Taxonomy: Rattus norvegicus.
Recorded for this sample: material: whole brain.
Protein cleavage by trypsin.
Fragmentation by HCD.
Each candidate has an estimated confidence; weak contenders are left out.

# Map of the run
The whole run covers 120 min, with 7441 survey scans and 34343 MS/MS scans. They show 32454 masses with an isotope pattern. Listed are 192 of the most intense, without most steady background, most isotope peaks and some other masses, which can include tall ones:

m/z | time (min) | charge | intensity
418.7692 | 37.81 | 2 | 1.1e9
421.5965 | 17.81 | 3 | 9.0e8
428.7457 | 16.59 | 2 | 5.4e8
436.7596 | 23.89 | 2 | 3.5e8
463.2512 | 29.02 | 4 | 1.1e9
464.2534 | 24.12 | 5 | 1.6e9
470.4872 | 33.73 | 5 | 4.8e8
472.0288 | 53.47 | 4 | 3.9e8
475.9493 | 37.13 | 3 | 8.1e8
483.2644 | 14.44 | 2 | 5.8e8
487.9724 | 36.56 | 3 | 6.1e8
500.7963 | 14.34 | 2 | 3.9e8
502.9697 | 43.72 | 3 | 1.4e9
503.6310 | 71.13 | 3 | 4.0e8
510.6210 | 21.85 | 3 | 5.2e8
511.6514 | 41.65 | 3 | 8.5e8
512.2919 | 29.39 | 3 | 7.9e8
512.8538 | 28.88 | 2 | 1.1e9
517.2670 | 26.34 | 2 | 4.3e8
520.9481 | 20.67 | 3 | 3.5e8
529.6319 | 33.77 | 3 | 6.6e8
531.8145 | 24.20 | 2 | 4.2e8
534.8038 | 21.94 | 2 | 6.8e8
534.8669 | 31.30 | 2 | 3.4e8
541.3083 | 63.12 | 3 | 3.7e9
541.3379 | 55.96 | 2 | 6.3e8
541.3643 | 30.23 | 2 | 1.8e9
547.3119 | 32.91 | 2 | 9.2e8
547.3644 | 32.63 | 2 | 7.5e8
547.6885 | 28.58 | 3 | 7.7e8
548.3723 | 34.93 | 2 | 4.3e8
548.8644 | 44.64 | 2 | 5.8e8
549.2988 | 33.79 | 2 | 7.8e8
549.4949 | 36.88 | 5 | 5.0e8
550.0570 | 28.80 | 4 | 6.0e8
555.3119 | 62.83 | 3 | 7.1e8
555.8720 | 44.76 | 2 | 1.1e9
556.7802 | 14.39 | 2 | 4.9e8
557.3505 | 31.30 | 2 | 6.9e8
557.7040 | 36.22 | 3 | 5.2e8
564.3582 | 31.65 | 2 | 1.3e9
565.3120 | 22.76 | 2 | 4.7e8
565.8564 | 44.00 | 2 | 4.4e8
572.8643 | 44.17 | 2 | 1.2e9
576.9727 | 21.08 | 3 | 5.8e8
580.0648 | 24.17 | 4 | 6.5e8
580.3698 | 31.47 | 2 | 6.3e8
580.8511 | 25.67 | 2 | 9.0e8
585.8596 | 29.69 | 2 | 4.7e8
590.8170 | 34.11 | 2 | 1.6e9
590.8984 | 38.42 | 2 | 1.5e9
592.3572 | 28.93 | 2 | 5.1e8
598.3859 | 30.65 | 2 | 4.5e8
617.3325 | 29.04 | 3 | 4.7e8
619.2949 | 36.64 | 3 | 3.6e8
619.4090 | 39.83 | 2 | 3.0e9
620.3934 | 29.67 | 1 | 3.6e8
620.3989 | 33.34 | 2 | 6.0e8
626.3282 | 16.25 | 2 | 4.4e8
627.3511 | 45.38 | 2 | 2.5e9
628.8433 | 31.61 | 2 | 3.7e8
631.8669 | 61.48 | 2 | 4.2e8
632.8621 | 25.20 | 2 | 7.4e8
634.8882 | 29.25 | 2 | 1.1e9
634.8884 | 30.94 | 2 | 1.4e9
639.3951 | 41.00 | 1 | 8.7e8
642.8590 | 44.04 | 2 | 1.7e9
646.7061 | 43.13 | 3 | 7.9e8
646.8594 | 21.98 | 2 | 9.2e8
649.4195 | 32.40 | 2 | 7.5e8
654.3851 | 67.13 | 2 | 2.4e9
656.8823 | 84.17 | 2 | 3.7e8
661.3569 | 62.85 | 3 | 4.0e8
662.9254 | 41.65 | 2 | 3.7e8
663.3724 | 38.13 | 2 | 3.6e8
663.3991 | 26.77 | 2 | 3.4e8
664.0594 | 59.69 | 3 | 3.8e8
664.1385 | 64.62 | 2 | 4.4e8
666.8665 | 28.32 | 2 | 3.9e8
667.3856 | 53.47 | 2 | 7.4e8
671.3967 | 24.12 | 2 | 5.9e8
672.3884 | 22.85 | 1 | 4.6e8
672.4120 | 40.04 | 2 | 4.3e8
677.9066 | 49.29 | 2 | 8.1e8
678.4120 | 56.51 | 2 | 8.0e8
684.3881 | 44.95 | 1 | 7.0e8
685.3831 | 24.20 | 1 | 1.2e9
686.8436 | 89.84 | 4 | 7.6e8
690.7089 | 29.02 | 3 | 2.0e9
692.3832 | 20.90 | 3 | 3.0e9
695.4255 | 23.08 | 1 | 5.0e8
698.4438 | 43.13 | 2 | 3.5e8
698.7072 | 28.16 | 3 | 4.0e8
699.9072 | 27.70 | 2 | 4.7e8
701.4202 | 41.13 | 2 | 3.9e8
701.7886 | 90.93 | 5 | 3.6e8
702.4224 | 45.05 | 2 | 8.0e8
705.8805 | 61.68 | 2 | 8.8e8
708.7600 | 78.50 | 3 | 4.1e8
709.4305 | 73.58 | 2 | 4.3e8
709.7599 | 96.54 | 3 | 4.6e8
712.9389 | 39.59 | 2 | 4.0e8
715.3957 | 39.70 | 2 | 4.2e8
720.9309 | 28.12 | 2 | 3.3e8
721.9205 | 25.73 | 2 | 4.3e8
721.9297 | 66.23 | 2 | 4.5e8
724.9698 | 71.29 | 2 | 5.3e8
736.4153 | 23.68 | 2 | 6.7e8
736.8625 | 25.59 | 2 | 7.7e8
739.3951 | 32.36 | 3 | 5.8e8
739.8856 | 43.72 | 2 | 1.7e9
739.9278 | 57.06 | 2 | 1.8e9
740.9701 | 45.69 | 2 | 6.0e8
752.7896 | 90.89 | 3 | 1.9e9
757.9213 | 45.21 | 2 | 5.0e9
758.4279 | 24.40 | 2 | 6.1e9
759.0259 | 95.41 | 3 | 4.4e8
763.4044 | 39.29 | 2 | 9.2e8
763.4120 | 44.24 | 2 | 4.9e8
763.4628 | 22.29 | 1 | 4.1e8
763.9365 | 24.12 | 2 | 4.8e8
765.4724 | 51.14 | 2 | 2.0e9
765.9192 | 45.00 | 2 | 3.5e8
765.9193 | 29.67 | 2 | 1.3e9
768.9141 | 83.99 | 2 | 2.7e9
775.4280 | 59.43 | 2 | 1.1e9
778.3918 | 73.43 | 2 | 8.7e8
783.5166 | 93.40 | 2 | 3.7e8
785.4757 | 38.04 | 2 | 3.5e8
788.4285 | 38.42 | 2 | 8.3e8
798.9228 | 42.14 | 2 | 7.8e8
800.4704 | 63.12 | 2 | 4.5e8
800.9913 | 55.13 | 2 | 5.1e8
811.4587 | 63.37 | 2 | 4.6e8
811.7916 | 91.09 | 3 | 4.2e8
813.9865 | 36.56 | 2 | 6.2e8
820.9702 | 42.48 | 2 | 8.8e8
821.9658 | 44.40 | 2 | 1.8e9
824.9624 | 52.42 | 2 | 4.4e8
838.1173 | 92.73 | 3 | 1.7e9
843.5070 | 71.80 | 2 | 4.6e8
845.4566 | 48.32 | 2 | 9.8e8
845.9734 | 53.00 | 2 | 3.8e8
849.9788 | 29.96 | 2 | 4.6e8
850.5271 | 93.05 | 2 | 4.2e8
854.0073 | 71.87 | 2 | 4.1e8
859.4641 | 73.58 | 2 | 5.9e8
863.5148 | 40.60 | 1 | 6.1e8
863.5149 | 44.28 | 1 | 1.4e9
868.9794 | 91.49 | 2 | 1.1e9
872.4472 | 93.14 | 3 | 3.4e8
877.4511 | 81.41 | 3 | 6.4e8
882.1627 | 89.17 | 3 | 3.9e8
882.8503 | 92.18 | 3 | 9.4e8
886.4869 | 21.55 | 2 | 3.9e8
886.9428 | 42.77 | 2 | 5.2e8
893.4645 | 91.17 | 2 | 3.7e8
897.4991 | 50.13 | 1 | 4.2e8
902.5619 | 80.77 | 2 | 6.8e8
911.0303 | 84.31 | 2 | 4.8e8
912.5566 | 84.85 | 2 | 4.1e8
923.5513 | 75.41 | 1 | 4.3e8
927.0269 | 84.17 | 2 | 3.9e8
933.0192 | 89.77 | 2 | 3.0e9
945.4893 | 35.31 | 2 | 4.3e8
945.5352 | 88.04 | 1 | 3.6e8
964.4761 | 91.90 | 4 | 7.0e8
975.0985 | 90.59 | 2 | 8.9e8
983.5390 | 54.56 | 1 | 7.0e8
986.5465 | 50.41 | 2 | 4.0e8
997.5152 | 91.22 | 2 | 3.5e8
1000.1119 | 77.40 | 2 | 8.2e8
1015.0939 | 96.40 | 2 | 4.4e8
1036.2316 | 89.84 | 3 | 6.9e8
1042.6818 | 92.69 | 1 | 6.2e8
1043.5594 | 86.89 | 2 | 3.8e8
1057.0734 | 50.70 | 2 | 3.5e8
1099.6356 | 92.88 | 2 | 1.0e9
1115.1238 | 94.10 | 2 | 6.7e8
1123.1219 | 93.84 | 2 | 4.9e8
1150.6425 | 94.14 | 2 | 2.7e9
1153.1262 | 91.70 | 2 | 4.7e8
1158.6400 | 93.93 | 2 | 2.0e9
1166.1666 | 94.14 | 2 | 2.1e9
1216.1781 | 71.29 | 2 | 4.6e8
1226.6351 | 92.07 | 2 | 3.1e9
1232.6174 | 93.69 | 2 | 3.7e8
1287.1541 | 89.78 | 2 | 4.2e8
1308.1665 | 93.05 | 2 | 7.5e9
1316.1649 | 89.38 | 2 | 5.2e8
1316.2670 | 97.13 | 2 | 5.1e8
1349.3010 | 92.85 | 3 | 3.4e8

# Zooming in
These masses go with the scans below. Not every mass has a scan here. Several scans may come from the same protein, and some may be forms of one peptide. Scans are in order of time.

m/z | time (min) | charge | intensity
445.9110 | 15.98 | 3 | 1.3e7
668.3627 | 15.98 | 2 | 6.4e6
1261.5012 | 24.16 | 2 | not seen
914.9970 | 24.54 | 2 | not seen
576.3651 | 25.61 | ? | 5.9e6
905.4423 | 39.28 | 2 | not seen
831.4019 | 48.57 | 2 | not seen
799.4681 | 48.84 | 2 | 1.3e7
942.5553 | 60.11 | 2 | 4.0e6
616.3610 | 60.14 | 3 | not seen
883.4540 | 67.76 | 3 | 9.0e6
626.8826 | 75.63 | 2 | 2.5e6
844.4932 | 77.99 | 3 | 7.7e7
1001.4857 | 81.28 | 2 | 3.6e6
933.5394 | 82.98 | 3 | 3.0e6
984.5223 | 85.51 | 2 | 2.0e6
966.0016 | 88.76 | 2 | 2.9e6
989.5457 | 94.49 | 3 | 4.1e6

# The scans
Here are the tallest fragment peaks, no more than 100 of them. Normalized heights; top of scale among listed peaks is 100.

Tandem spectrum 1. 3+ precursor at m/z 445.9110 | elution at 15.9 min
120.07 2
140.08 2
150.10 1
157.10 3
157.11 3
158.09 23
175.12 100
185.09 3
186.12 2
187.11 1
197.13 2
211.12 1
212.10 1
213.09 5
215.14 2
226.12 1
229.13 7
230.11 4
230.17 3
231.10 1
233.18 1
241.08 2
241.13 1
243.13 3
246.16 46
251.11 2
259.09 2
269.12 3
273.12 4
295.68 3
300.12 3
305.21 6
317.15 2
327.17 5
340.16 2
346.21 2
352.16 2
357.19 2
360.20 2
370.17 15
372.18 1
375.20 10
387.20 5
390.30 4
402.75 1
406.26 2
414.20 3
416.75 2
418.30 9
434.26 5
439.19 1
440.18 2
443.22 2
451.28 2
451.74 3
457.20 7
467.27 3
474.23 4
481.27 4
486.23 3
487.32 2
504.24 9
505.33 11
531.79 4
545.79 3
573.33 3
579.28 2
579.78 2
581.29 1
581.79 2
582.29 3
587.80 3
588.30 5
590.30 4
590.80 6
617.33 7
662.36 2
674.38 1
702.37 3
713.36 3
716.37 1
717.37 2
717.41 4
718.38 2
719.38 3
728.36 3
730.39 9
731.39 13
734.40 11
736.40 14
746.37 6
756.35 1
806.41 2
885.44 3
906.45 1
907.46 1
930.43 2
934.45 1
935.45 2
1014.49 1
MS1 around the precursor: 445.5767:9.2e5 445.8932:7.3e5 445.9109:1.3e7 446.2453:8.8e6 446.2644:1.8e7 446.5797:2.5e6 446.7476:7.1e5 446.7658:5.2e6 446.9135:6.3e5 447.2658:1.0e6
Peak labels:
* 175.12 = y1
* 246.16 = y2
* 158.09 = y1-NH3
* 375.20 = y3
* 504.24 = y4
* 229.13 = y2-NH3
* 617.33 = y5
* 305.21 = tag ion
* 746.37 = y6
* 434.26 = b1
* 481.27 = b5++
* 702.37 = b3-NH3
* 573.33 = b2-NH3
* 545.79 = b6++
* 157.11 = y1-H2O
* 451.74 = y7++
* 728.36 = y6-H2O
* 885.44 = y7-NH3
* 295.68 = b2++
* 486.23 = y4-H2O
* 243.13 = int EL
* 360.20 = b3++
* 259.09 = int EE
* 215.14 = int EL-CO
* 357.19 = y3-H2O
* 416.75 = b4++
* 406.26 = a1
* 241.08 = int EE-H2O
* 443.22 = y7-NH3++
* 231.10 = int EE-CO
* 372.18 = int ELE
Rank 1: [TMTpro]-ERELEEAR (0.99)
Protein: Talin 1 (Tln1, G3V852)

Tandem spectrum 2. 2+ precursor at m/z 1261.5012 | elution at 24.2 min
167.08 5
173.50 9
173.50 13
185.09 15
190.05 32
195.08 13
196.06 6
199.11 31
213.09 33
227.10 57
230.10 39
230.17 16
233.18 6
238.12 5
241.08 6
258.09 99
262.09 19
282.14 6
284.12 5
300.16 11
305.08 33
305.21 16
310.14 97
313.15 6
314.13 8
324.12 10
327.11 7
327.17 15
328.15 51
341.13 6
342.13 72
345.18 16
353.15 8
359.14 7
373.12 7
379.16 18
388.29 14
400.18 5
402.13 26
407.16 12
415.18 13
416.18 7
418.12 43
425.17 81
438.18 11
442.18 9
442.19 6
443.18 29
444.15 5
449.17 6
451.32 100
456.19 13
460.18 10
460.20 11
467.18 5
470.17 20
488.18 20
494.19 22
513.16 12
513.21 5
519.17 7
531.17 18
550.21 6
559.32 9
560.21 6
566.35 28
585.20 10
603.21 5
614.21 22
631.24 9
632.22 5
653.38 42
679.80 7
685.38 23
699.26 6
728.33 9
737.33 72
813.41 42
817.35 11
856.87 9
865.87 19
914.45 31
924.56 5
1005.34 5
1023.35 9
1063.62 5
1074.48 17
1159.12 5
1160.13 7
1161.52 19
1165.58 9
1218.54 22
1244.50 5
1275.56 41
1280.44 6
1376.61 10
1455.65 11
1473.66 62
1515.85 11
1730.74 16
Peak labels:
* 451.32 = y1
* 310.14 = int PET-H2O
* 342.13 = int DPE
* 737.33 = y11++
* 1473.66 = y11
* 328.15 = int PET
* 418.12 = int C[Carbamidomethyl]PC[Carbamidomethyl]
* 653.38 = y3
* 813.41 = y4
* 1275.56 = y9
* 305.08 = b2
* 190.05 = b1
* 914.45 = y5
* 443.18 = int DPET
* 566.35 = y2
* 402.13 = b3
* 1218.54 = y8
* 614.21 = b5-H2O
* 488.18 = int PETC[Carbamidomethyl]
* 865.87 = y13++
* 1161.52 = y7
* 531.17 = b4
* 1074.48 = y6
* 305.21 = tag ion
* 1730.74 = y13
* 456.19 = int PC[Carbamidomethyl]PT
* 513.16 = b4-H2O
* 1455.65 = y11-H2O
* 817.35 = y12++
* 324.12 = int DPE-H2O
* 1376.61 = y10
* 728.33 = y11-H2O++
* 856.87 = y13-H2O++
* 519.17 = int TC[Carbamidomethyl]PC[Carbamidomethyl]
* 359.14 = int TC[Carbamidomethyl]P
* 679.80 = y10-H2O++
* 241.08 = b2-CH4SO
* 313.15 = int PTGG
* 560.21 = int PTGGSC[Carbamidomethyl]
* 341.13 = int TC[Carbamidomethyl]P-H2O
* 467.18 = b4-CH4SO
* 632.22 = b5
* 400.18 = int PTGGS
* 513.21 = int PC[Carbamidomethyl]PTG
Rank 1: [Acetyl]-M[Oxidation]DPETC[Carbamidomethyl]PC[Carbamidomethyl]PTGGSC[Carbamidomethyl]TC[Carbamidomethyl]SDK[TMTpro] (0.99)
Protein: Metallothionein-3 (Mt3, P37361)

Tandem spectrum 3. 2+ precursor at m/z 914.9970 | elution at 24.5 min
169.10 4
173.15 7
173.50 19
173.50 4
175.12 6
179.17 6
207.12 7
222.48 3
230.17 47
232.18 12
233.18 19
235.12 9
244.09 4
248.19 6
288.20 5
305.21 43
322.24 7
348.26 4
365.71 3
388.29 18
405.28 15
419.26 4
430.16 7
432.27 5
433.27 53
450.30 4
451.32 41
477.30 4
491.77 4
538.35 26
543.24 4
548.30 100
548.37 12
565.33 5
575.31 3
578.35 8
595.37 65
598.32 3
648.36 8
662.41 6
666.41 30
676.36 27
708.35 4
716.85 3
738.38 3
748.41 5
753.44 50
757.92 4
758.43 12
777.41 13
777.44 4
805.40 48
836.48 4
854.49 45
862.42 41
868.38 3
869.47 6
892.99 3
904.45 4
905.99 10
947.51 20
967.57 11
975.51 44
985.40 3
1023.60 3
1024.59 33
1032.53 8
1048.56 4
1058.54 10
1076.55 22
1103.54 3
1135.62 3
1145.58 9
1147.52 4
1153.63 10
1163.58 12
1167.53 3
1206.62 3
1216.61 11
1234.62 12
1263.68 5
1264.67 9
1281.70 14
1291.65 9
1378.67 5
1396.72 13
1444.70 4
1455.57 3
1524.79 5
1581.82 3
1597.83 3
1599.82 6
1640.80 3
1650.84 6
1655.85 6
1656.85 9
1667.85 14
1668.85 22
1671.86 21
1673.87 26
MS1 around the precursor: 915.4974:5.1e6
Peak labels:
* 548.30 = b2
* 595.37 = y3
* 433.27 = b1
* 753.44 = y5
* 805.40 = b4
* 854.49 = y6
* 975.51 = b6
* 305.21 = tag ion
* 451.32 = y1
* 862.42 = b5
* 1024.59 = y8
* 666.41 = y4
* 676.36 = b3
* 538.35 = y2
* 1076.55 = b7
* 947.51 = a6
* 405.28 = a1
* 1281.70 = y10
* 777.41 = a4
* 1396.72 = y11
* 1163.58 = b8
* 1234.62 = b9
* 1216.61 = b9-H2O
* 967.57 = y7
* 905.99 = prec-H2O++
* 1153.63 = y9
* 1058.54 = b7-H2O
* 1145.58 = b8-H2O
* 1264.67 = y10-NH3
* 1291.65 = b10
* 648.36 = a3
* 578.35 = y3-NH3
* 430.16 = int DQEG
* 1263.68 = y10-H2O
* 1378.67 = b11
* 836.48 = y6-H2O
* 1048.56 = a7
* 244.09 = int DQ
* 1206.62 = a9
* 1135.62 = y9-H2O
Rank 1: [TMTpro]-QDQEGLTSAGSK[TMTpro] (0.99)
Protein: Family with sequence similarity 171, member A1 (Fam171a1, A0ABK0M7I5)

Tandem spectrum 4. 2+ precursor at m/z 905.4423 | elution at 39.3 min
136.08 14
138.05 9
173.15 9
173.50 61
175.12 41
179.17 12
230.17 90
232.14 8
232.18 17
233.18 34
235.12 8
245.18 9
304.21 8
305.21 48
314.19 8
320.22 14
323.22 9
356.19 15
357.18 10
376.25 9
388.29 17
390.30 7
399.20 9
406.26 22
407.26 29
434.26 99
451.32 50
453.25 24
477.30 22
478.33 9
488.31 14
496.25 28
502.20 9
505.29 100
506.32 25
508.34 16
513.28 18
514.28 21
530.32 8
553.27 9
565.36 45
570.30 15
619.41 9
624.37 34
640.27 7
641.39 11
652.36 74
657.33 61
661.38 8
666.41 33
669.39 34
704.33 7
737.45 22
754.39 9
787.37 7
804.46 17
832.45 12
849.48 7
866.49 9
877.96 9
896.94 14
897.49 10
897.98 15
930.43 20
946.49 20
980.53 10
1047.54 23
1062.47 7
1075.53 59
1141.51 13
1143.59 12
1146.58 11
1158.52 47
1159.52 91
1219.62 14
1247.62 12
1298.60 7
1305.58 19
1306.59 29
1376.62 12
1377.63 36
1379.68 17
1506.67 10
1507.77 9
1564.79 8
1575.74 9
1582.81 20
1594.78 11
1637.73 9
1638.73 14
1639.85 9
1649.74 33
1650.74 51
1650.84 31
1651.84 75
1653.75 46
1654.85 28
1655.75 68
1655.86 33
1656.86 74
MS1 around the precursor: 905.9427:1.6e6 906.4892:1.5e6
Peak labels:
* 505.29 = b2
* 434.26 = b1
* 652.36 = b3
* 657.33 = y7
* 305.21 = tag ion
* 1158.52 = y12
* 175.12 = y1
* 624.37 = a3
* 1306.59 = y13 isotope
* 496.25 = y5-NH3
* 406.26 = a1
* 477.30 = a2
* 930.43 = y10
* 1305.58 = y13
* 513.28 = y5
* 570.30 = y6
* 1376.62 = y14
* 553.27 = y6-NH3
* 502.20 = int PMGSE
* 399.20 = y4-NH3
* 232.14 = y2
Rank 1: [TMTpro]-EAFPMGSESGPPSGR (0.99)
Protein: Splicing regulator ARVCF (Arvcf, B4F7F3)

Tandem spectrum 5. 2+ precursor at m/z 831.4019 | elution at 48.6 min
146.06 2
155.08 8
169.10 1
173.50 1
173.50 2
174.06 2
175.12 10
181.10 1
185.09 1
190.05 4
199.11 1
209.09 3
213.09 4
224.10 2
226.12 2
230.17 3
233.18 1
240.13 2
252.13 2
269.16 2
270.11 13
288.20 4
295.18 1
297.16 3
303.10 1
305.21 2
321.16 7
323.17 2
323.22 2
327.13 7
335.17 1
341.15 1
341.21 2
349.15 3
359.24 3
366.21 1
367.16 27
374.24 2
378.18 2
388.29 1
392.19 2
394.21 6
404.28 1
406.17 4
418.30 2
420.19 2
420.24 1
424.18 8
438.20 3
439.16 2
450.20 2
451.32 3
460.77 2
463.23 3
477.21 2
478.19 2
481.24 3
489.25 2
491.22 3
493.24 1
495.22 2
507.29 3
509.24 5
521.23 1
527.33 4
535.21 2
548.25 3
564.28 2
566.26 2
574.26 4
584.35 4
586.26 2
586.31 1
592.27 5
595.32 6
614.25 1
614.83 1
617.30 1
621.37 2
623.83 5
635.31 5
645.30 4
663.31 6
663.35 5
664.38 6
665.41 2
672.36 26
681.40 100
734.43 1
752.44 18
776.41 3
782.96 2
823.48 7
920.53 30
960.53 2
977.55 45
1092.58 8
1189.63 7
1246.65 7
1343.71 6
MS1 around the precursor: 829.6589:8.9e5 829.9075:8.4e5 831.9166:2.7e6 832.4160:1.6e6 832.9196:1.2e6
Peak labels:
* 681.40 = y7
* 977.55 = y11
* 920.53 = y10
* 367.16 = int PGPD
* 672.36 = y15++
* 752.44 = y8
* 270.11 = int GPD
* 175.12 = y1
* 155.08 = int PG
* 1092.58 = y12
* 424.18 = int PGPDG
* 327.13 = int GPDG
* 1189.63 = y13
* 1246.65 = y14
* 823.48 = y9
* 595.32 = y13++
* 664.38 = y7-NH3
* 1343.71 = y15
* 394.21 = int PAAPG
* 623.83 = y14++
* 663.35 = y15-H2O++
* 509.24 = int PDGPAA
* 584.35 = y6
* 190.05 = b1
* 527.33 = y5
* 213.09 = int PD
* 288.20 = y2
* 507.29 = int PGPAAI
* 438.20 = int PDGPA
* 297.16 = int GPAA
* 359.24 = y3
* 323.17 = int APGP
* 252.13 = int PGP
* 240.13 = int PAA
* 226.12 = int GPA
* 960.53 = y11-NH3
* 460.77 = y10++
* 341.15 = int DGPA
* 521.23 = int PGPDGP
* 185.09 = int PD-CO
* 169.10 = int PA
* 614.83 = y14-H2O++
* 586.31 = y13-H2O++
Rank 1: [Acetyl]-M[Oxidation]EPGPDGPAAPGPAAIR (0.99)
Protein: Spermidine synthase (Srm, M0RCX8)

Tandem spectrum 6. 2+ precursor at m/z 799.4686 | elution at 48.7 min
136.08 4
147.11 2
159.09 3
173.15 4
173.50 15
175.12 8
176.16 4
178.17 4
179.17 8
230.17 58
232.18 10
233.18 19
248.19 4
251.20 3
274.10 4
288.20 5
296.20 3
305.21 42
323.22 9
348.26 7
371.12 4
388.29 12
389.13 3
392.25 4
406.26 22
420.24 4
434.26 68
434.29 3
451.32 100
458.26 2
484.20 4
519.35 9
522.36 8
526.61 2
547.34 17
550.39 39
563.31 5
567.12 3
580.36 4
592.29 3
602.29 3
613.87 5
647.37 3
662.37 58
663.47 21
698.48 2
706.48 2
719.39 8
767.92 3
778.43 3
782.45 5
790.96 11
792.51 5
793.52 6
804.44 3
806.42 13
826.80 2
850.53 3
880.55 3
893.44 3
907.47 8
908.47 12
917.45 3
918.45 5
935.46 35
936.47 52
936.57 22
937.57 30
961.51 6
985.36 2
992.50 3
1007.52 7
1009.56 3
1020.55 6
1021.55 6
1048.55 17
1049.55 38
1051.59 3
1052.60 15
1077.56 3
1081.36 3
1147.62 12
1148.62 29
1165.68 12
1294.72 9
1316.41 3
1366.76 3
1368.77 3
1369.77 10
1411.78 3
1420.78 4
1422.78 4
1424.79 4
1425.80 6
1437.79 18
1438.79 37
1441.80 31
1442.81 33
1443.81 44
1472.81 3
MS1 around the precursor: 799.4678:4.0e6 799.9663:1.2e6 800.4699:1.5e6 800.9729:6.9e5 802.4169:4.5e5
Peak labels:
* 451.32 = y1
* 434.26 = b1
* 662.37 = b3
* 305.21 = tag ion
* 550.39 = y2
* 935.46 = b6
* 406.26 = a1
* 936.57 = y6
* 663.47 = y3
* 1048.55 = b7
* 547.34 = b2
* 806.42 = b5
* 1147.62 = b8
* 519.35 = a2
* 907.47 = a6
* 719.39 = b4
* 1021.55 = a7 isotope
* 1020.55 = a7
* 792.51 = y4
* 274.10 = int GSE
* 778.43 = a5
* 917.45 = b6-H2O
* 389.13 = int DGSE
* 434.29 = y1-NH3
* 1051.59 = y7
Rank 1: [TMTpro]-EIDGSEIVK[TMTpro] (0.99)
Protein: Dedicator of cytokinesis protein 4 (Dock4, A0A8I5ZNR8)

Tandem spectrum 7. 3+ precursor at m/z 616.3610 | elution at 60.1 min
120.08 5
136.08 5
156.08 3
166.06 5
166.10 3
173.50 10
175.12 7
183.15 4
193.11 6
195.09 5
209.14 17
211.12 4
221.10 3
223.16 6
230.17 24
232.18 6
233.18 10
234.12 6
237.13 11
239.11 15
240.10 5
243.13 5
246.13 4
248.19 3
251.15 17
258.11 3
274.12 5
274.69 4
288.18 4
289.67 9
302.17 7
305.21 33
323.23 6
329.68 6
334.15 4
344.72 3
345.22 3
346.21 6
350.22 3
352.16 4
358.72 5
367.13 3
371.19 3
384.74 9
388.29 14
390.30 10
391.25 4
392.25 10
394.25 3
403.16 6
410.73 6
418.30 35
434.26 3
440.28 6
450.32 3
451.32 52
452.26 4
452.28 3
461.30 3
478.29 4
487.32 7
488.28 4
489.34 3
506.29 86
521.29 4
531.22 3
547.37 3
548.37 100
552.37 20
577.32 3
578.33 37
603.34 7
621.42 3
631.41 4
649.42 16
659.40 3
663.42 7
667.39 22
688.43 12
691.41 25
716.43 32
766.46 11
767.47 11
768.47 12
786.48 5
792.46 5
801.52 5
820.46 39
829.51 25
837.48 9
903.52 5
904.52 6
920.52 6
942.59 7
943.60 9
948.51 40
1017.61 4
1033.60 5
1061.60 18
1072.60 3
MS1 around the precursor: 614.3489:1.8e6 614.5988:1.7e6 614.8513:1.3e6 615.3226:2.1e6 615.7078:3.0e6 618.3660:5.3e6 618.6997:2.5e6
Peak labels:
* 548.37 = y2
* 451.32 = y1
* 948.51 = b5
* 820.46 = b4
* 578.33 = b2
* 418.30 = b1
* 305.21 = tag ion
* 691.41 = b3
* 1061.60 = b6
* 649.42 = y3
* 768.47 = y4-H2O
* 390.30 = a1
* 384.74 = y4-H2O++
* 663.42 = a3
* 403.16 = int C[Carbamidomethyl]LE
* 920.52 = a5
* 1033.60 = a6
* 792.46 = a4
* 786.48 = y4
* 274.69 = y2++
* 631.41 = y3-H2O
* 531.22 = int C[Carbamidomethyl]LEQ
* 371.19 = int LEQ
Rank 1: [TMTpro]-IC[Carbamidomethyl]LEQLHTPK[TMTpro] (0.99)
Protein: E3 ubiquitin-protein ligase TRIM56 (Trim56, A6J044)

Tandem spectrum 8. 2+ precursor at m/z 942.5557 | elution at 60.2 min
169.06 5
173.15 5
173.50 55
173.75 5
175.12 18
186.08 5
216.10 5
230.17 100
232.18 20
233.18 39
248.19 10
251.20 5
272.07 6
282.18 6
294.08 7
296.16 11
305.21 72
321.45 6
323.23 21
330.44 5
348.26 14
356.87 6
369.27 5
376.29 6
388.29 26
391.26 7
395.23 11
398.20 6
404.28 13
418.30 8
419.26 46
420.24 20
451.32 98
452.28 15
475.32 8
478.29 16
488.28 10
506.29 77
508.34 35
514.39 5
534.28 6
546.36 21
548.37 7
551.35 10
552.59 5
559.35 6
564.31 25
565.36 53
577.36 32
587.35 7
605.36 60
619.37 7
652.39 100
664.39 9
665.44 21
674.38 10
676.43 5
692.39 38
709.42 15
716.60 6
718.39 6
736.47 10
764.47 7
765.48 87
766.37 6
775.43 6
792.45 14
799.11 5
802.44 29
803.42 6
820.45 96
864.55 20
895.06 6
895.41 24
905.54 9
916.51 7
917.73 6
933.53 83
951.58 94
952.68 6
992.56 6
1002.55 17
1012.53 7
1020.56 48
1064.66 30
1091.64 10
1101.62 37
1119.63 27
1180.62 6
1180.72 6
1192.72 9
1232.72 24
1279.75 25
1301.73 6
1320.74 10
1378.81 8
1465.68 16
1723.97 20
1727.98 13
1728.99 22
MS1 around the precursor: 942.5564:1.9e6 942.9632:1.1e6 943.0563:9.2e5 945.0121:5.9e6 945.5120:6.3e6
Peak labels:
* 652.39 = y4
* 451.32 = y1
* 820.45 = b5
* 951.58 = y7
* 765.48 = y5
* 933.53 = b6
* 506.29 = b2
* 305.21 = tag ion
* 605.36 = b3
* 565.36 = y3
* 1020.56 = b7
* 419.26 = b1
* 692.39 = b4
* 1101.62 = b8-H2O
* 508.34 = y2
* 577.36 = a3
* 1064.66 = y8
* 802.44 = b5-H2O
* 1119.63 = b8
* 1279.75 = y10
* 1232.72 = b9
* 864.55 = y6
* 1002.55 = b7-H2O
* 478.29 = a2
* 792.45 = a5
* 488.28 = b2-H2O
* 1091.64 = a8
* 674.38 = b4-H2O
* 905.54 = a6
* 1192.72 = y9
* 664.39 = a4
* 1378.81 = y11
* 587.35 = b3-H2O
* 916.51 = b6-NH3
* 391.26 = a1
* 992.56 = a7
* 1301.73 = b10-H2O
* 803.42 = b5-NH3
* 216.10 = int SQ
Rank 1: [TMTpro]-NSVSQISVLSGGK[TMTpro] (0.99)
Protein: Actin-related protein 2/3 complex subunit 1B (Arpc1b, O88656)

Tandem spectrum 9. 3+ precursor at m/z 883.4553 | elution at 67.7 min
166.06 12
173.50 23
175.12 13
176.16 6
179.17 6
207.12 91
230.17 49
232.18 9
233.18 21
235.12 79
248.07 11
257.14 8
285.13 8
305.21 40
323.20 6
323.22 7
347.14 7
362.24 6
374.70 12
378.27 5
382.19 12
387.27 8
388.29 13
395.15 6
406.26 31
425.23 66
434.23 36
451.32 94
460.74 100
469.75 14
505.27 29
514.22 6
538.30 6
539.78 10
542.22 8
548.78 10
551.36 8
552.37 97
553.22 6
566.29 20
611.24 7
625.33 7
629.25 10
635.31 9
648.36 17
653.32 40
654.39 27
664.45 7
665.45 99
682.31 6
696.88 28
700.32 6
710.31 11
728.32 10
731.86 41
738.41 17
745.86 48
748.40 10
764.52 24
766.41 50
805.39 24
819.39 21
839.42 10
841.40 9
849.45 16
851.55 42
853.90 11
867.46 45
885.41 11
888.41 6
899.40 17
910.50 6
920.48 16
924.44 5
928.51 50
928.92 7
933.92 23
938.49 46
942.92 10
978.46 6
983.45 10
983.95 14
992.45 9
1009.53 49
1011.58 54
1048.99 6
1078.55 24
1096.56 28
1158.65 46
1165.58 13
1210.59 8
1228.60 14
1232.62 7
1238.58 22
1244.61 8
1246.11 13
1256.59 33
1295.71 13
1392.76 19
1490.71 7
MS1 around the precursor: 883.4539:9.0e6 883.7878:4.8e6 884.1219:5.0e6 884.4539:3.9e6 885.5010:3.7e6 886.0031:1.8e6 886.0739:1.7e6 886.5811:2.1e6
Peak labels:
* 665.45 = y3
* 552.37 = y2
* 451.32 = y1
* 207.12 = int PH-CO
* 235.12 = int PH
* 1011.58 = y6
* 766.41 = b4
* 1009.53 = b7
* 745.86 = b11++
* 1158.65 = y7
* 938.49 = b6
* 867.46 = b5
* 851.55 = y5
* 305.21 = tag ion
* 653.32 = b3
* 1256.59 = b9
* 406.26 = b1
* 696.88 = y9++
* 1096.56 = b8
* 764.52 = y4
* 1078.55 = b8-H2O
* 933.92 = b14-H2O++
* 1238.58 = b9-H2O
* 819.39 = b12++
* 566.29 = b2
* 1392.76 = y9
* 648.36 = y8++
* 899.40 = b13++
* 738.41 = a4
* 920.48 = b6-H2O
* 849.45 = b5-H2O
* 983.95 = b15-H2O++ isotope
* 1228.60 = a9
* 1295.71 = y8
* 382.19 = int PHF
* 248.07 = int C[Carbamidomethyl]S
* 942.92 = b14++
* 629.25 = int PHFC[Carbamidomethyl]S
* 728.32 = int PHFC[Carbamidomethyl]SV
* 983.45 = b15-H2O++
* 748.40 = b4-H2O
* 635.31 = b3-H2O
* 992.45 = b15++
* 542.22 = int C[Carbamidomethyl]PHF
* 285.13 = int HF
* 257.14 = int HF-CO
* 347.14 = int C[Carbamidomethyl]SV
* 1490.71 = b11
* 625.33 = a3
* 1048.99 = b16++
* 538.30 = a2
* 395.15 = int C[Carbamidomethyl]PH
* 910.50 = a6
* 378.27 = a1
Rank 1: [TMTpro]-TC[Carbamidomethyl]SLTAASC[Carbamidomethyl]PHFC[Carbamidomethyl]SVLTK[TMTpro] (0.99)
Protein: Ribonuclease inhibitor (Rnh1, P29315)

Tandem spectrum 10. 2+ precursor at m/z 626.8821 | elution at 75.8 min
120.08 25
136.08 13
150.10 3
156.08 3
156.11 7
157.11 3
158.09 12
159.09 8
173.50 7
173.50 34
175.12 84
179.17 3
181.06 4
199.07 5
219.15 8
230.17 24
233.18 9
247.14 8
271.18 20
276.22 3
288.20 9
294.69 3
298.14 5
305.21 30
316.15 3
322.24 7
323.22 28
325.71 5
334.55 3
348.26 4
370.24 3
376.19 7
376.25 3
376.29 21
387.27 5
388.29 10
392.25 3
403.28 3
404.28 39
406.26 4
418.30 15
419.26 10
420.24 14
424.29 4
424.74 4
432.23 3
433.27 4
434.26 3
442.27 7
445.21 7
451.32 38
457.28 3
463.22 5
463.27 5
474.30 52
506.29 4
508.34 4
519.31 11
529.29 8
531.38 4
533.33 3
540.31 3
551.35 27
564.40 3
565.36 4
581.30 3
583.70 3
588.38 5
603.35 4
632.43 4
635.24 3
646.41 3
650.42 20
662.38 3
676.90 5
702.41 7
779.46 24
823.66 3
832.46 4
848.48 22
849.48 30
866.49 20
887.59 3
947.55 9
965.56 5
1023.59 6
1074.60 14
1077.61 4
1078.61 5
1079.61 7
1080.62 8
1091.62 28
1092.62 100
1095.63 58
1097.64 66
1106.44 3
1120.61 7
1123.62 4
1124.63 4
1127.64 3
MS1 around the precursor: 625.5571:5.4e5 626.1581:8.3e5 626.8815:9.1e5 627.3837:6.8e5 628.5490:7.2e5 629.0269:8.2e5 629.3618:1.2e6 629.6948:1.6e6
Peak labels:
* 175.12 = y1
* 474.30 = y4
* 404.28 = b1
* 305.21 = tag ion
* 849.48 = y7
* 551.35 = b2
* 120.08 = imm F
* 779.46 = b4
* 848.48 = b5-H2O
* 376.29 = a1
* 866.49 = b5
* 271.18 = y2-NH3
* 650.42 = b3
* 158.09 = y1-NH3
* 288.20 = y2
* 947.55 = b6-H2O
* 702.41 = y6
* 376.19 = int FVE
* 463.22 = int FVES
* 965.56 = b6
* 387.27 = y3
* 298.14 = int VES-H2O
* 603.35 = y5
* 832.46 = y7-NH3
* 370.24 = y3-NH3
* 157.11 = y1-H2O
* 457.28 = y4-NH3
* 316.15 = int VES
Rank 1: [TMTpro]-VFVESVLR (0.99)
Protein: V-type proton ATPase subunit C 1 (Atp6v1c1, Q5FVI6) (or a close relative)

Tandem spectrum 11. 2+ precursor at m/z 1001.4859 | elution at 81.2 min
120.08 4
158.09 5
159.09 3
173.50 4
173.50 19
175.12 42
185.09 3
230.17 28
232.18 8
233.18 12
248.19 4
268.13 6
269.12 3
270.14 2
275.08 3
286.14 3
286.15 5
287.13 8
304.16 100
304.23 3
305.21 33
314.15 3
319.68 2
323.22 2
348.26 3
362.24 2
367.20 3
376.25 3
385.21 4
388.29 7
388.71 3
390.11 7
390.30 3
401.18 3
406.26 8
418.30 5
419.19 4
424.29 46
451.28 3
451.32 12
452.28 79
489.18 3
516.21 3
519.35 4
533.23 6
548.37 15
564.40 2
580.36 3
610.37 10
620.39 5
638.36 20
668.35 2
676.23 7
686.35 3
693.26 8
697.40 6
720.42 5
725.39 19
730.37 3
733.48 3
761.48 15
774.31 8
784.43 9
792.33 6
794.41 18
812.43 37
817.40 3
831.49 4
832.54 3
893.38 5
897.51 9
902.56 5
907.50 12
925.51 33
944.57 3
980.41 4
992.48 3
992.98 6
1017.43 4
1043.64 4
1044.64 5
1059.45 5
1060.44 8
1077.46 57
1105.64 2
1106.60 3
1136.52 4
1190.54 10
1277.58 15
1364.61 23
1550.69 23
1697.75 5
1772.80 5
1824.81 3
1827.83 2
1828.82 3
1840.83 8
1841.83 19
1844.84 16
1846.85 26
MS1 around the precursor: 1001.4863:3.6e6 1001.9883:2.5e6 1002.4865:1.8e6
Peak labels:
* 304.16 = y2
* 452.28 = b1
* 1077.46 = y9
* 424.29 = a1
* 175.12 = y1
* 812.43 = b4
* 305.21 = tag ion
* 925.51 = b5
* 1364.61 = y12
* 1550.69 = y13
* 638.36 = b2
* 725.39 = b3
* 794.41 = b4-H2O
* 1277.58 = y11
* 907.50 = b5-H2O
* 610.37 = a2
* 1190.54 = y10
* 784.43 = a4
* 897.51 = a5
* 1060.44 = y9-NH3
* 693.26 = y5
* 287.13 = y2-NH3
* 676.23 = y5-NH3
* 390.11 = int C[Carbamidomethyl]ND
* 533.23 = y4
* 992.98 = prec-H2O++ isotope
* 268.13 = int PST-H2O
* 792.33 = y6
* 697.40 = a3
* 158.09 = y1-NH3
* 893.38 = y7
* 286.15 = y2-H2O
* 1059.45 = y9-H2O
* 385.21 = int SSLP
* 980.41 = y8
* 419.19 = y3
* 120.08 = imm F
* 992.48 = prec-H2O++
* 159.09 = imm W
* 286.14 = int PST
* 185.09 = int PS
* 516.21 = y4-NH3
* 401.18 = y3-H2O
* 275.08 = int C[Carbamidomethyl]N
* 489.18 = int VC[Carbamidomethyl]ND
Rank 1: [TMTpro]-FWSSLPSTVC[Carbamidomethyl]NDER (0.99)
Protein: Glypican 4 (Gpc4, Q642B0)

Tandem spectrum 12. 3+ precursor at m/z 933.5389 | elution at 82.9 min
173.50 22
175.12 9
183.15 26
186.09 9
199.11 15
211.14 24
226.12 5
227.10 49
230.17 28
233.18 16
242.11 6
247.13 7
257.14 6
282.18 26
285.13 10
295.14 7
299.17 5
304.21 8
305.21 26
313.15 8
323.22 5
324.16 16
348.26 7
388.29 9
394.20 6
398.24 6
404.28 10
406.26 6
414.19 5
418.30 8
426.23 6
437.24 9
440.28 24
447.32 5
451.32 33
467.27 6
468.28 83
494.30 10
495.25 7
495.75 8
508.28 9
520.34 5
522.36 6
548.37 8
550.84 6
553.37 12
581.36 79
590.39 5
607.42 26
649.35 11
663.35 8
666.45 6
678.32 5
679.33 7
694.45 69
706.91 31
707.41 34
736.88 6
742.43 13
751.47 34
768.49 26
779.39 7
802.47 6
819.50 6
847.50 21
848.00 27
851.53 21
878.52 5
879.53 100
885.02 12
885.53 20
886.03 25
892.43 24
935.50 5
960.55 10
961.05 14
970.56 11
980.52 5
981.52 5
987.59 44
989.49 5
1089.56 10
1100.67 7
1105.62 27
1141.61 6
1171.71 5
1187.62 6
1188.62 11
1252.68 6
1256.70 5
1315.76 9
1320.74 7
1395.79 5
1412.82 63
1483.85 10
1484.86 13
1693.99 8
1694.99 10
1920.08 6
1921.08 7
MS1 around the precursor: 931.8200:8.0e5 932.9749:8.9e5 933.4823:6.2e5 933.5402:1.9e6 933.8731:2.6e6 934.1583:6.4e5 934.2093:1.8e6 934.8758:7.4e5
Peak labels:
* 879.53 = b5
* 468.28 = b1
* 581.36 = b2
* 694.45 = b3
* 1412.82 = y11
* 227.10 = int PE
* 987.59 = y6
* 751.47 = b4
* 707.41 = y11++ isotope
* 451.32 = y1
* 706.91 = y11++
* 1105.62 = b7
* 848.00 = y14++ isotope
* 183.15 = int PL-CO
* 607.42 = y2
* 282.18 = int PLA
* 305.21 = tag ion
* 211.14 = int PL
* 440.28 = a1
* 847.50 = y14++
* 851.53 = a5
* 324.16 = int PEP
* 199.11 = int PE-CO
* 961.05 = y16++ isotope
* 1484.86 = b11 isotope
* 742.43 = y12++
* 553.37 = a2
* 970.56 = y6-NH3
* 1483.85 = b11
* 494.30 = y6++
* 960.55 = y16++
* 1694.99 = y14 isotope
* 437.24 = int PEPL
* 508.28 = int PEPLA
* 186.09 = int GQ
* 1315.76 = b9
* 1693.99 = y14
* 304.21 = y2++
* 313.15 = int APGS
* 1921.08 = y16 isotope
* 1100.67 = y7
* 819.50 = y4
* 242.11 = int PGS
* 666.45 = a3
* 550.84 = y7++
* 1920.08 = y16
* 426.23 = int PGSAL
* 802.47 = y4-NH3
* 1395.79 = y11-NH3
* 226.12 = int QP
* 299.17 = int LGQ
* 590.39 = y2-NH3
* 1171.71 = y8
Rank 1: [TMTpro]-YLLGQPEPLAPGSALPAPDRK[TMTpro] (0.99)
Protein: E3 ubiquitin-protein ligase RNF123 (Rnf123, D3ZXK7)

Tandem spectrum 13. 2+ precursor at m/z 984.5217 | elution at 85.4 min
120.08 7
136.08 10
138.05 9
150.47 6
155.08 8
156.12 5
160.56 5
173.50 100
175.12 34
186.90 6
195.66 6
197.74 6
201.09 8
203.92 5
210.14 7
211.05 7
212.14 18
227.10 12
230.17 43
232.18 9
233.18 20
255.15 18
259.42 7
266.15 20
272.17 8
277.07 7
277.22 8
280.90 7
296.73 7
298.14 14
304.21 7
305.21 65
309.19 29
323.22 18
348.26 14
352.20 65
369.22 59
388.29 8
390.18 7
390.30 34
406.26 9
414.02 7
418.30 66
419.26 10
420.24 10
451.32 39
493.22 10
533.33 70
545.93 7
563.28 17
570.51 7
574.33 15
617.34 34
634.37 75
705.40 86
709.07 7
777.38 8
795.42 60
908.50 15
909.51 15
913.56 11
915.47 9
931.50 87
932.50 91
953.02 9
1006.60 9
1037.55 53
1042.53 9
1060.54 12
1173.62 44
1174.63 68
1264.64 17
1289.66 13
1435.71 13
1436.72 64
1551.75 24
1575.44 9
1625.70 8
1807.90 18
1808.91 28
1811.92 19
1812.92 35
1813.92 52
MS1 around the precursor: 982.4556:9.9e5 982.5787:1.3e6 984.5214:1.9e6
Peak labels:
* 932.50 = y9 isotope
* 931.50 = y9
* 705.40 = y7
* 634.37 = y6
* 533.33 = b2
* 418.30 = b1
* 352.20 = y3-NH3
* 305.21 = tag ion
* 795.42 = b4
* 369.22 = y3
* 1037.55 = b6
* 1173.62 = y11
* 390.30 = a1
* 175.12 = y1
* 617.34 = y6-NH3
* 266.15 = int APP
* 255.15 = y2-NH3
* 563.28 = int PEAPPA
* 909.51 = b5 isotope
* 908.50 = b5
* 298.14 = int PEA
* 1435.71 = y13
* 1060.54 = y10
* 227.10 = int EP
* 1042.53 = y10-H2O
* 201.09 = int EA
* 272.17 = y2
* 120.08 = imm F
Rank 1: [TMTpro]-LDFDLEPEAPPAPPR (0.99)
Protein: Serine/threonine-protein kinase N2 (Pkn2, O08874)

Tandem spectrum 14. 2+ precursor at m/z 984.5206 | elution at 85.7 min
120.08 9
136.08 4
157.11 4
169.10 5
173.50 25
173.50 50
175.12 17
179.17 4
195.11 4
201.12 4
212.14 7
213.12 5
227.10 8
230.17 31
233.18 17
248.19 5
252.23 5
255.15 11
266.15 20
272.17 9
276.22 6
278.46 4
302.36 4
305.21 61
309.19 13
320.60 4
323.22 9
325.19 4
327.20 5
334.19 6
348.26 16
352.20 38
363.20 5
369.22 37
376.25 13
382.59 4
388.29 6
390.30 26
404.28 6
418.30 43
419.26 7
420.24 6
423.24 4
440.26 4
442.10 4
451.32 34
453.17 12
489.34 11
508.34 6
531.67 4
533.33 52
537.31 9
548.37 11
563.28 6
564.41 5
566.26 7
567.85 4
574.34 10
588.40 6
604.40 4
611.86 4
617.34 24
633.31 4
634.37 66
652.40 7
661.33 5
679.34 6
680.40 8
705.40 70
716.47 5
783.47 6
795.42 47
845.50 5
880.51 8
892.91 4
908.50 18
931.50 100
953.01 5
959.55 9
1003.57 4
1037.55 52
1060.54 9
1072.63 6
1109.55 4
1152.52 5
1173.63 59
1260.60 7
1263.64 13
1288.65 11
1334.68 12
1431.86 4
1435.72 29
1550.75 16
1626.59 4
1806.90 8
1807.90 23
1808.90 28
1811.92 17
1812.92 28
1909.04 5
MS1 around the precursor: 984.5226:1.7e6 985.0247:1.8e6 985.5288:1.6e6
Same precursor as scan 13 and at about the same time. Shared peaks include scan 13's y2, y3, y6, y7, y9, y10, y11 and y13.
Peak labels:
* 931.50 = y9
* 705.40 = y7
* 634.37 = y6
* 305.21 = tag ion
* 1173.63 = y11
* 1037.55 = b6
* 533.33 = b2
* 795.42 = b4
* 418.30 = b1
* 352.20 = y3-NH3
* 369.22 = y3
* 1435.72 = y13
* 390.30 = a1
* 617.34 = y6-NH3
* 266.15 = int APP
* 908.50 = b5
* 175.12 = y1
* 1550.75 = y14
* 1263.64 = b8
* 1334.68 = b9
* 255.15 = y2-NH3
* 1288.65 = y12
* 537.31 = y5
* 1060.54 = y10
* 120.08 = imm F
* 272.17 = y2
* 680.40 = b3
* 227.10 = int EP
* 880.51 = a5
* 652.40 = a3
* 563.28 = int PEAPPA
* 169.10 = int AP
* 363.20 = int PPAP
* 195.11 = int PP
* 423.24 = y4-NH3
* 157.11 = y1-H2O
* 440.26 = y4
Rank 1: [TMTpro]-LDFDLEPEAPPAPPR (0.99)
Protein: Serine/threonine-protein kinase N2 (Pkn2, O08874)

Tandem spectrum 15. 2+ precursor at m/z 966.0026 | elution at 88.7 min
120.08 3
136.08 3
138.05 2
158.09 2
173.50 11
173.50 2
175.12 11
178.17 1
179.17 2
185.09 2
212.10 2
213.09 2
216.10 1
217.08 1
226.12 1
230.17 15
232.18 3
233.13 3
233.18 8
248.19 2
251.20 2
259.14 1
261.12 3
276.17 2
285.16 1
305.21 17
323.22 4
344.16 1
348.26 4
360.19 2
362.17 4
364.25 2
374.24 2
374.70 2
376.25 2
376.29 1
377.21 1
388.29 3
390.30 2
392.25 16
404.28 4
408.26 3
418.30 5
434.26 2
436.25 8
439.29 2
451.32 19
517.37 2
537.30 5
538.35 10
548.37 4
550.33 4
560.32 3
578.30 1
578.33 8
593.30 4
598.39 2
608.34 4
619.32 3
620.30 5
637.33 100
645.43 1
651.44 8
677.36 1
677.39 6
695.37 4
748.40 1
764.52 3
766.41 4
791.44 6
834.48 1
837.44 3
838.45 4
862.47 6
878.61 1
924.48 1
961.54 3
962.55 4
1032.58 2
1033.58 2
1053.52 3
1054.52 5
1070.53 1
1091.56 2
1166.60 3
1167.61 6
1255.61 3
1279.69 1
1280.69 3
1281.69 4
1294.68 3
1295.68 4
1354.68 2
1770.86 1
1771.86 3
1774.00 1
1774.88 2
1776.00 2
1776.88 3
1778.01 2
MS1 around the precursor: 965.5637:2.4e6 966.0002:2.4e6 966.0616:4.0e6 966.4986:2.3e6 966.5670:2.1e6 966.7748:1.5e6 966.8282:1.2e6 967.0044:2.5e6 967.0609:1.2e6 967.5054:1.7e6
Peak labels:
* 637.33 = y5
* 305.21 = tag ion
* 392.25 = b1
* 175.12 = y1
* 578.33 = b2
* 677.39 = b3
* 862.47 = b5
* 791.44 = b4
* 620.30 = y5-NH3
* 550.33 = a2
* 1295.68 = b9 isotope
* 362.17 = int PYT
* 136.08 = imm Y
* 1294.68 = b9
* 233.13 = int PY-CO
* 261.12 = int PY
* 619.32 = y5-H2O
* 961.54 = b6
* 560.32 = b2-H2O
* 120.08 = imm F
* 1033.58 = b7 isotope
* 185.09 = int DP-CO
* 360.19 = y3-NH3
* 158.09 = y1-NH3
* 1032.58 = b7
* 276.17 = y2
* 364.25 = a1
* 213.09 = int DP
* 259.14 = y2-NH3
* 377.21 = y3
* 834.48 = a5
* 285.16 = int VNA
* 344.16 = int PYT-H2O
Rank 1: [TMTpro]-SWVNAVAFDPYTTR (0.99)
Protein: DM1 locus, WD repeat containing (Dmwd, F1M3D2)
Apparently also in the isolation window: [TMTpro]-MTASAASELILSK[TMTpro] (2+, m/z 965.56): y1 451.32, b2 537.30, y2 538.35, b3 608.34, y3 651.44, b4 695.37, y4 764.52, b5 766.41, b6 837.44, b7 924.48, b8 1053.52, b9 1166.60, b10 1279.69

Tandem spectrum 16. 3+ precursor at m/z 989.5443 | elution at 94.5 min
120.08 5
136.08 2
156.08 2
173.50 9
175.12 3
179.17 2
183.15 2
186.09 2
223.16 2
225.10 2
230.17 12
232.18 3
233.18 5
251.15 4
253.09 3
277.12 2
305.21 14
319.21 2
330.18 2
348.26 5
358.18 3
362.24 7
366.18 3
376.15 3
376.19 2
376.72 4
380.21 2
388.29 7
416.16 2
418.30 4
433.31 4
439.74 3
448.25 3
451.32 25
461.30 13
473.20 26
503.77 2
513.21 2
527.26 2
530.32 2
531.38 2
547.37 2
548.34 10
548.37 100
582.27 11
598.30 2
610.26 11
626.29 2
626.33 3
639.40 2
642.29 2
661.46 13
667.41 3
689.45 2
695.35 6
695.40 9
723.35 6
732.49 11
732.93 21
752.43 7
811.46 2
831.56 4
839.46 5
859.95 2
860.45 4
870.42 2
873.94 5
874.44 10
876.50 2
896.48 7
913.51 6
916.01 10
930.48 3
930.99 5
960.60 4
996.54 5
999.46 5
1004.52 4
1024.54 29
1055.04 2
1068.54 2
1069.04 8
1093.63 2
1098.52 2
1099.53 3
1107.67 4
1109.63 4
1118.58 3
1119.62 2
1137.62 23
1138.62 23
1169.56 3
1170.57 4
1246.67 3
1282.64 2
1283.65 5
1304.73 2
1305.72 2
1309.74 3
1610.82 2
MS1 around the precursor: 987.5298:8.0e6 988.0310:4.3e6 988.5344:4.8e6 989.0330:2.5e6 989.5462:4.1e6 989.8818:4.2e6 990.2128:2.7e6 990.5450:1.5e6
Peak labels:
* 548.37 = y2
* 1024.54 = b8
* 473.20 = int PPYD
* 451.32 = y1
* 1138.62 = b9 isotope
* 1137.62 = b9
* 305.21 = tag ion
* 661.46 = y3
* 461.30 = b2
* 610.26 = int PPYDH
* 732.49 = y4
* 548.34 = b3
* 695.40 = b4
* 752.43 = b5
* 896.48 = b7
* 362.24 = b1
* 723.35 = int PPYDHL
* 996.54 = a8
* 120.08 = imm F
* 839.46 = b6
* 873.94 = b14++
* 930.99 = b15++ isotope
* 1109.63 = a9
* 251.15 = int HL
* 433.31 = a2
* 831.56 = y5
* 1107.67 = y7
* 960.60 = y6
* 253.09 = int DH
* 376.15 = int PYD
* 358.18 = int PPY
* 366.18 = int DHL
* 667.41 = a4
* 930.48 = b15++
* 136.08 = imm Y
* 223.16 = int HL-CO
* 513.21 = int PYDH
* 626.29 = int PYDHL
* 811.46 = a6
* 527.26 = int HLFE
* 225.10 = int DH-CO
* 1119.62 = b9-H2O
* 186.09 = int GQ
* 530.32 = b3-H2O
* 416.16 = int YDH
* 277.12 = int FE
* 376.19 = int FEV
* 1068.54 = b17++
Rank 1: [TMTpro]-GVSFGSGQLPPYDHLFEVALPK[TMTpro] (0.99)
Protein: Hamartin (Tsc1, Q9Z136)

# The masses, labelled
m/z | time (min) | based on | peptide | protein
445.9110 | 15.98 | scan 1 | [TMTpro]-ERELEEAR | Tln1
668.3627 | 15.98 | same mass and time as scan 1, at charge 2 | [TMTpro]-ERELEEAR | Tln1
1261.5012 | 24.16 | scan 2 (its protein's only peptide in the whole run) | [Acetyl]-M[Oxidation]DPETC[Carbamidomethyl]PC[Carbamidomethyl]PTGGSC[Carbamidomethyl]TC[Carbamidomethyl]SDK[TMTpro] | Mt3 (rests on one peptide)
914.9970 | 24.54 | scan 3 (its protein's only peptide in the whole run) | [TMTpro]-QDQEGLTSAGSK[TMTpro] | Fam171a1 (rests on one peptide)
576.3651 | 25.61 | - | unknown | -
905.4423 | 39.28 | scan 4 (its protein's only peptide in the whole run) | [TMTpro]-EAFPMGSESGPPSGR | Arvcf (rests on one peptide)
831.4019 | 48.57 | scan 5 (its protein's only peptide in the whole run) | [Acetyl]-M[Oxidation]EPGPDGPAAPGPAAIR | Srm (rests on one peptide)
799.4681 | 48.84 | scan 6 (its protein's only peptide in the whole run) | [TMTpro]-EIDGSEIVK[TMTpro] | Dock4 (rests on one peptide)
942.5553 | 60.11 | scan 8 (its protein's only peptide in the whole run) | [TMTpro]-NSVSQISVLSGGK[TMTpro] | Arpc1b (rests on one peptide)
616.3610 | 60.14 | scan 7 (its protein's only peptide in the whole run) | [TMTpro]-IC[Carbamidomethyl]LEQLHTPK[TMTpro] | Trim56 (rests on one peptide)
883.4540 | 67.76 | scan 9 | [TMTpro]-TC[Carbamidomethyl]SLTAASC[Carbamidomethyl]PHFC[Carbamidomethyl]SVLTK[TMTpro] | Rnh1
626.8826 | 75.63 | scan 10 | [TMTpro]-VFVESVLR | Atp6v1c1 (or a close relative)
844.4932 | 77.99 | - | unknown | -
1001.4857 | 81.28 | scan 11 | [TMTpro]-FWSSLPSTVC[Carbamidomethyl]NDER | Gpc4
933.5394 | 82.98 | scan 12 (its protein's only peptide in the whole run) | [TMTpro]-YLLGQPEPLAPGSALPAPDRK[TMTpro] | Rnf123 (rests on one peptide)
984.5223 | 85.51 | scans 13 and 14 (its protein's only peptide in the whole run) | [TMTpro]-LDFDLEPEAPPAPPR | Pkn2 (rests on one peptide)
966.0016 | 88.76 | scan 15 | [TMTpro]-SWVNAVAFDPYTTR | Dmwd
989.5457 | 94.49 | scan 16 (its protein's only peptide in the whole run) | [TMTpro]-GVSFGSGQLPPYDHLFEVALPK[TMTpro] | Tsc1 (rests on one peptide)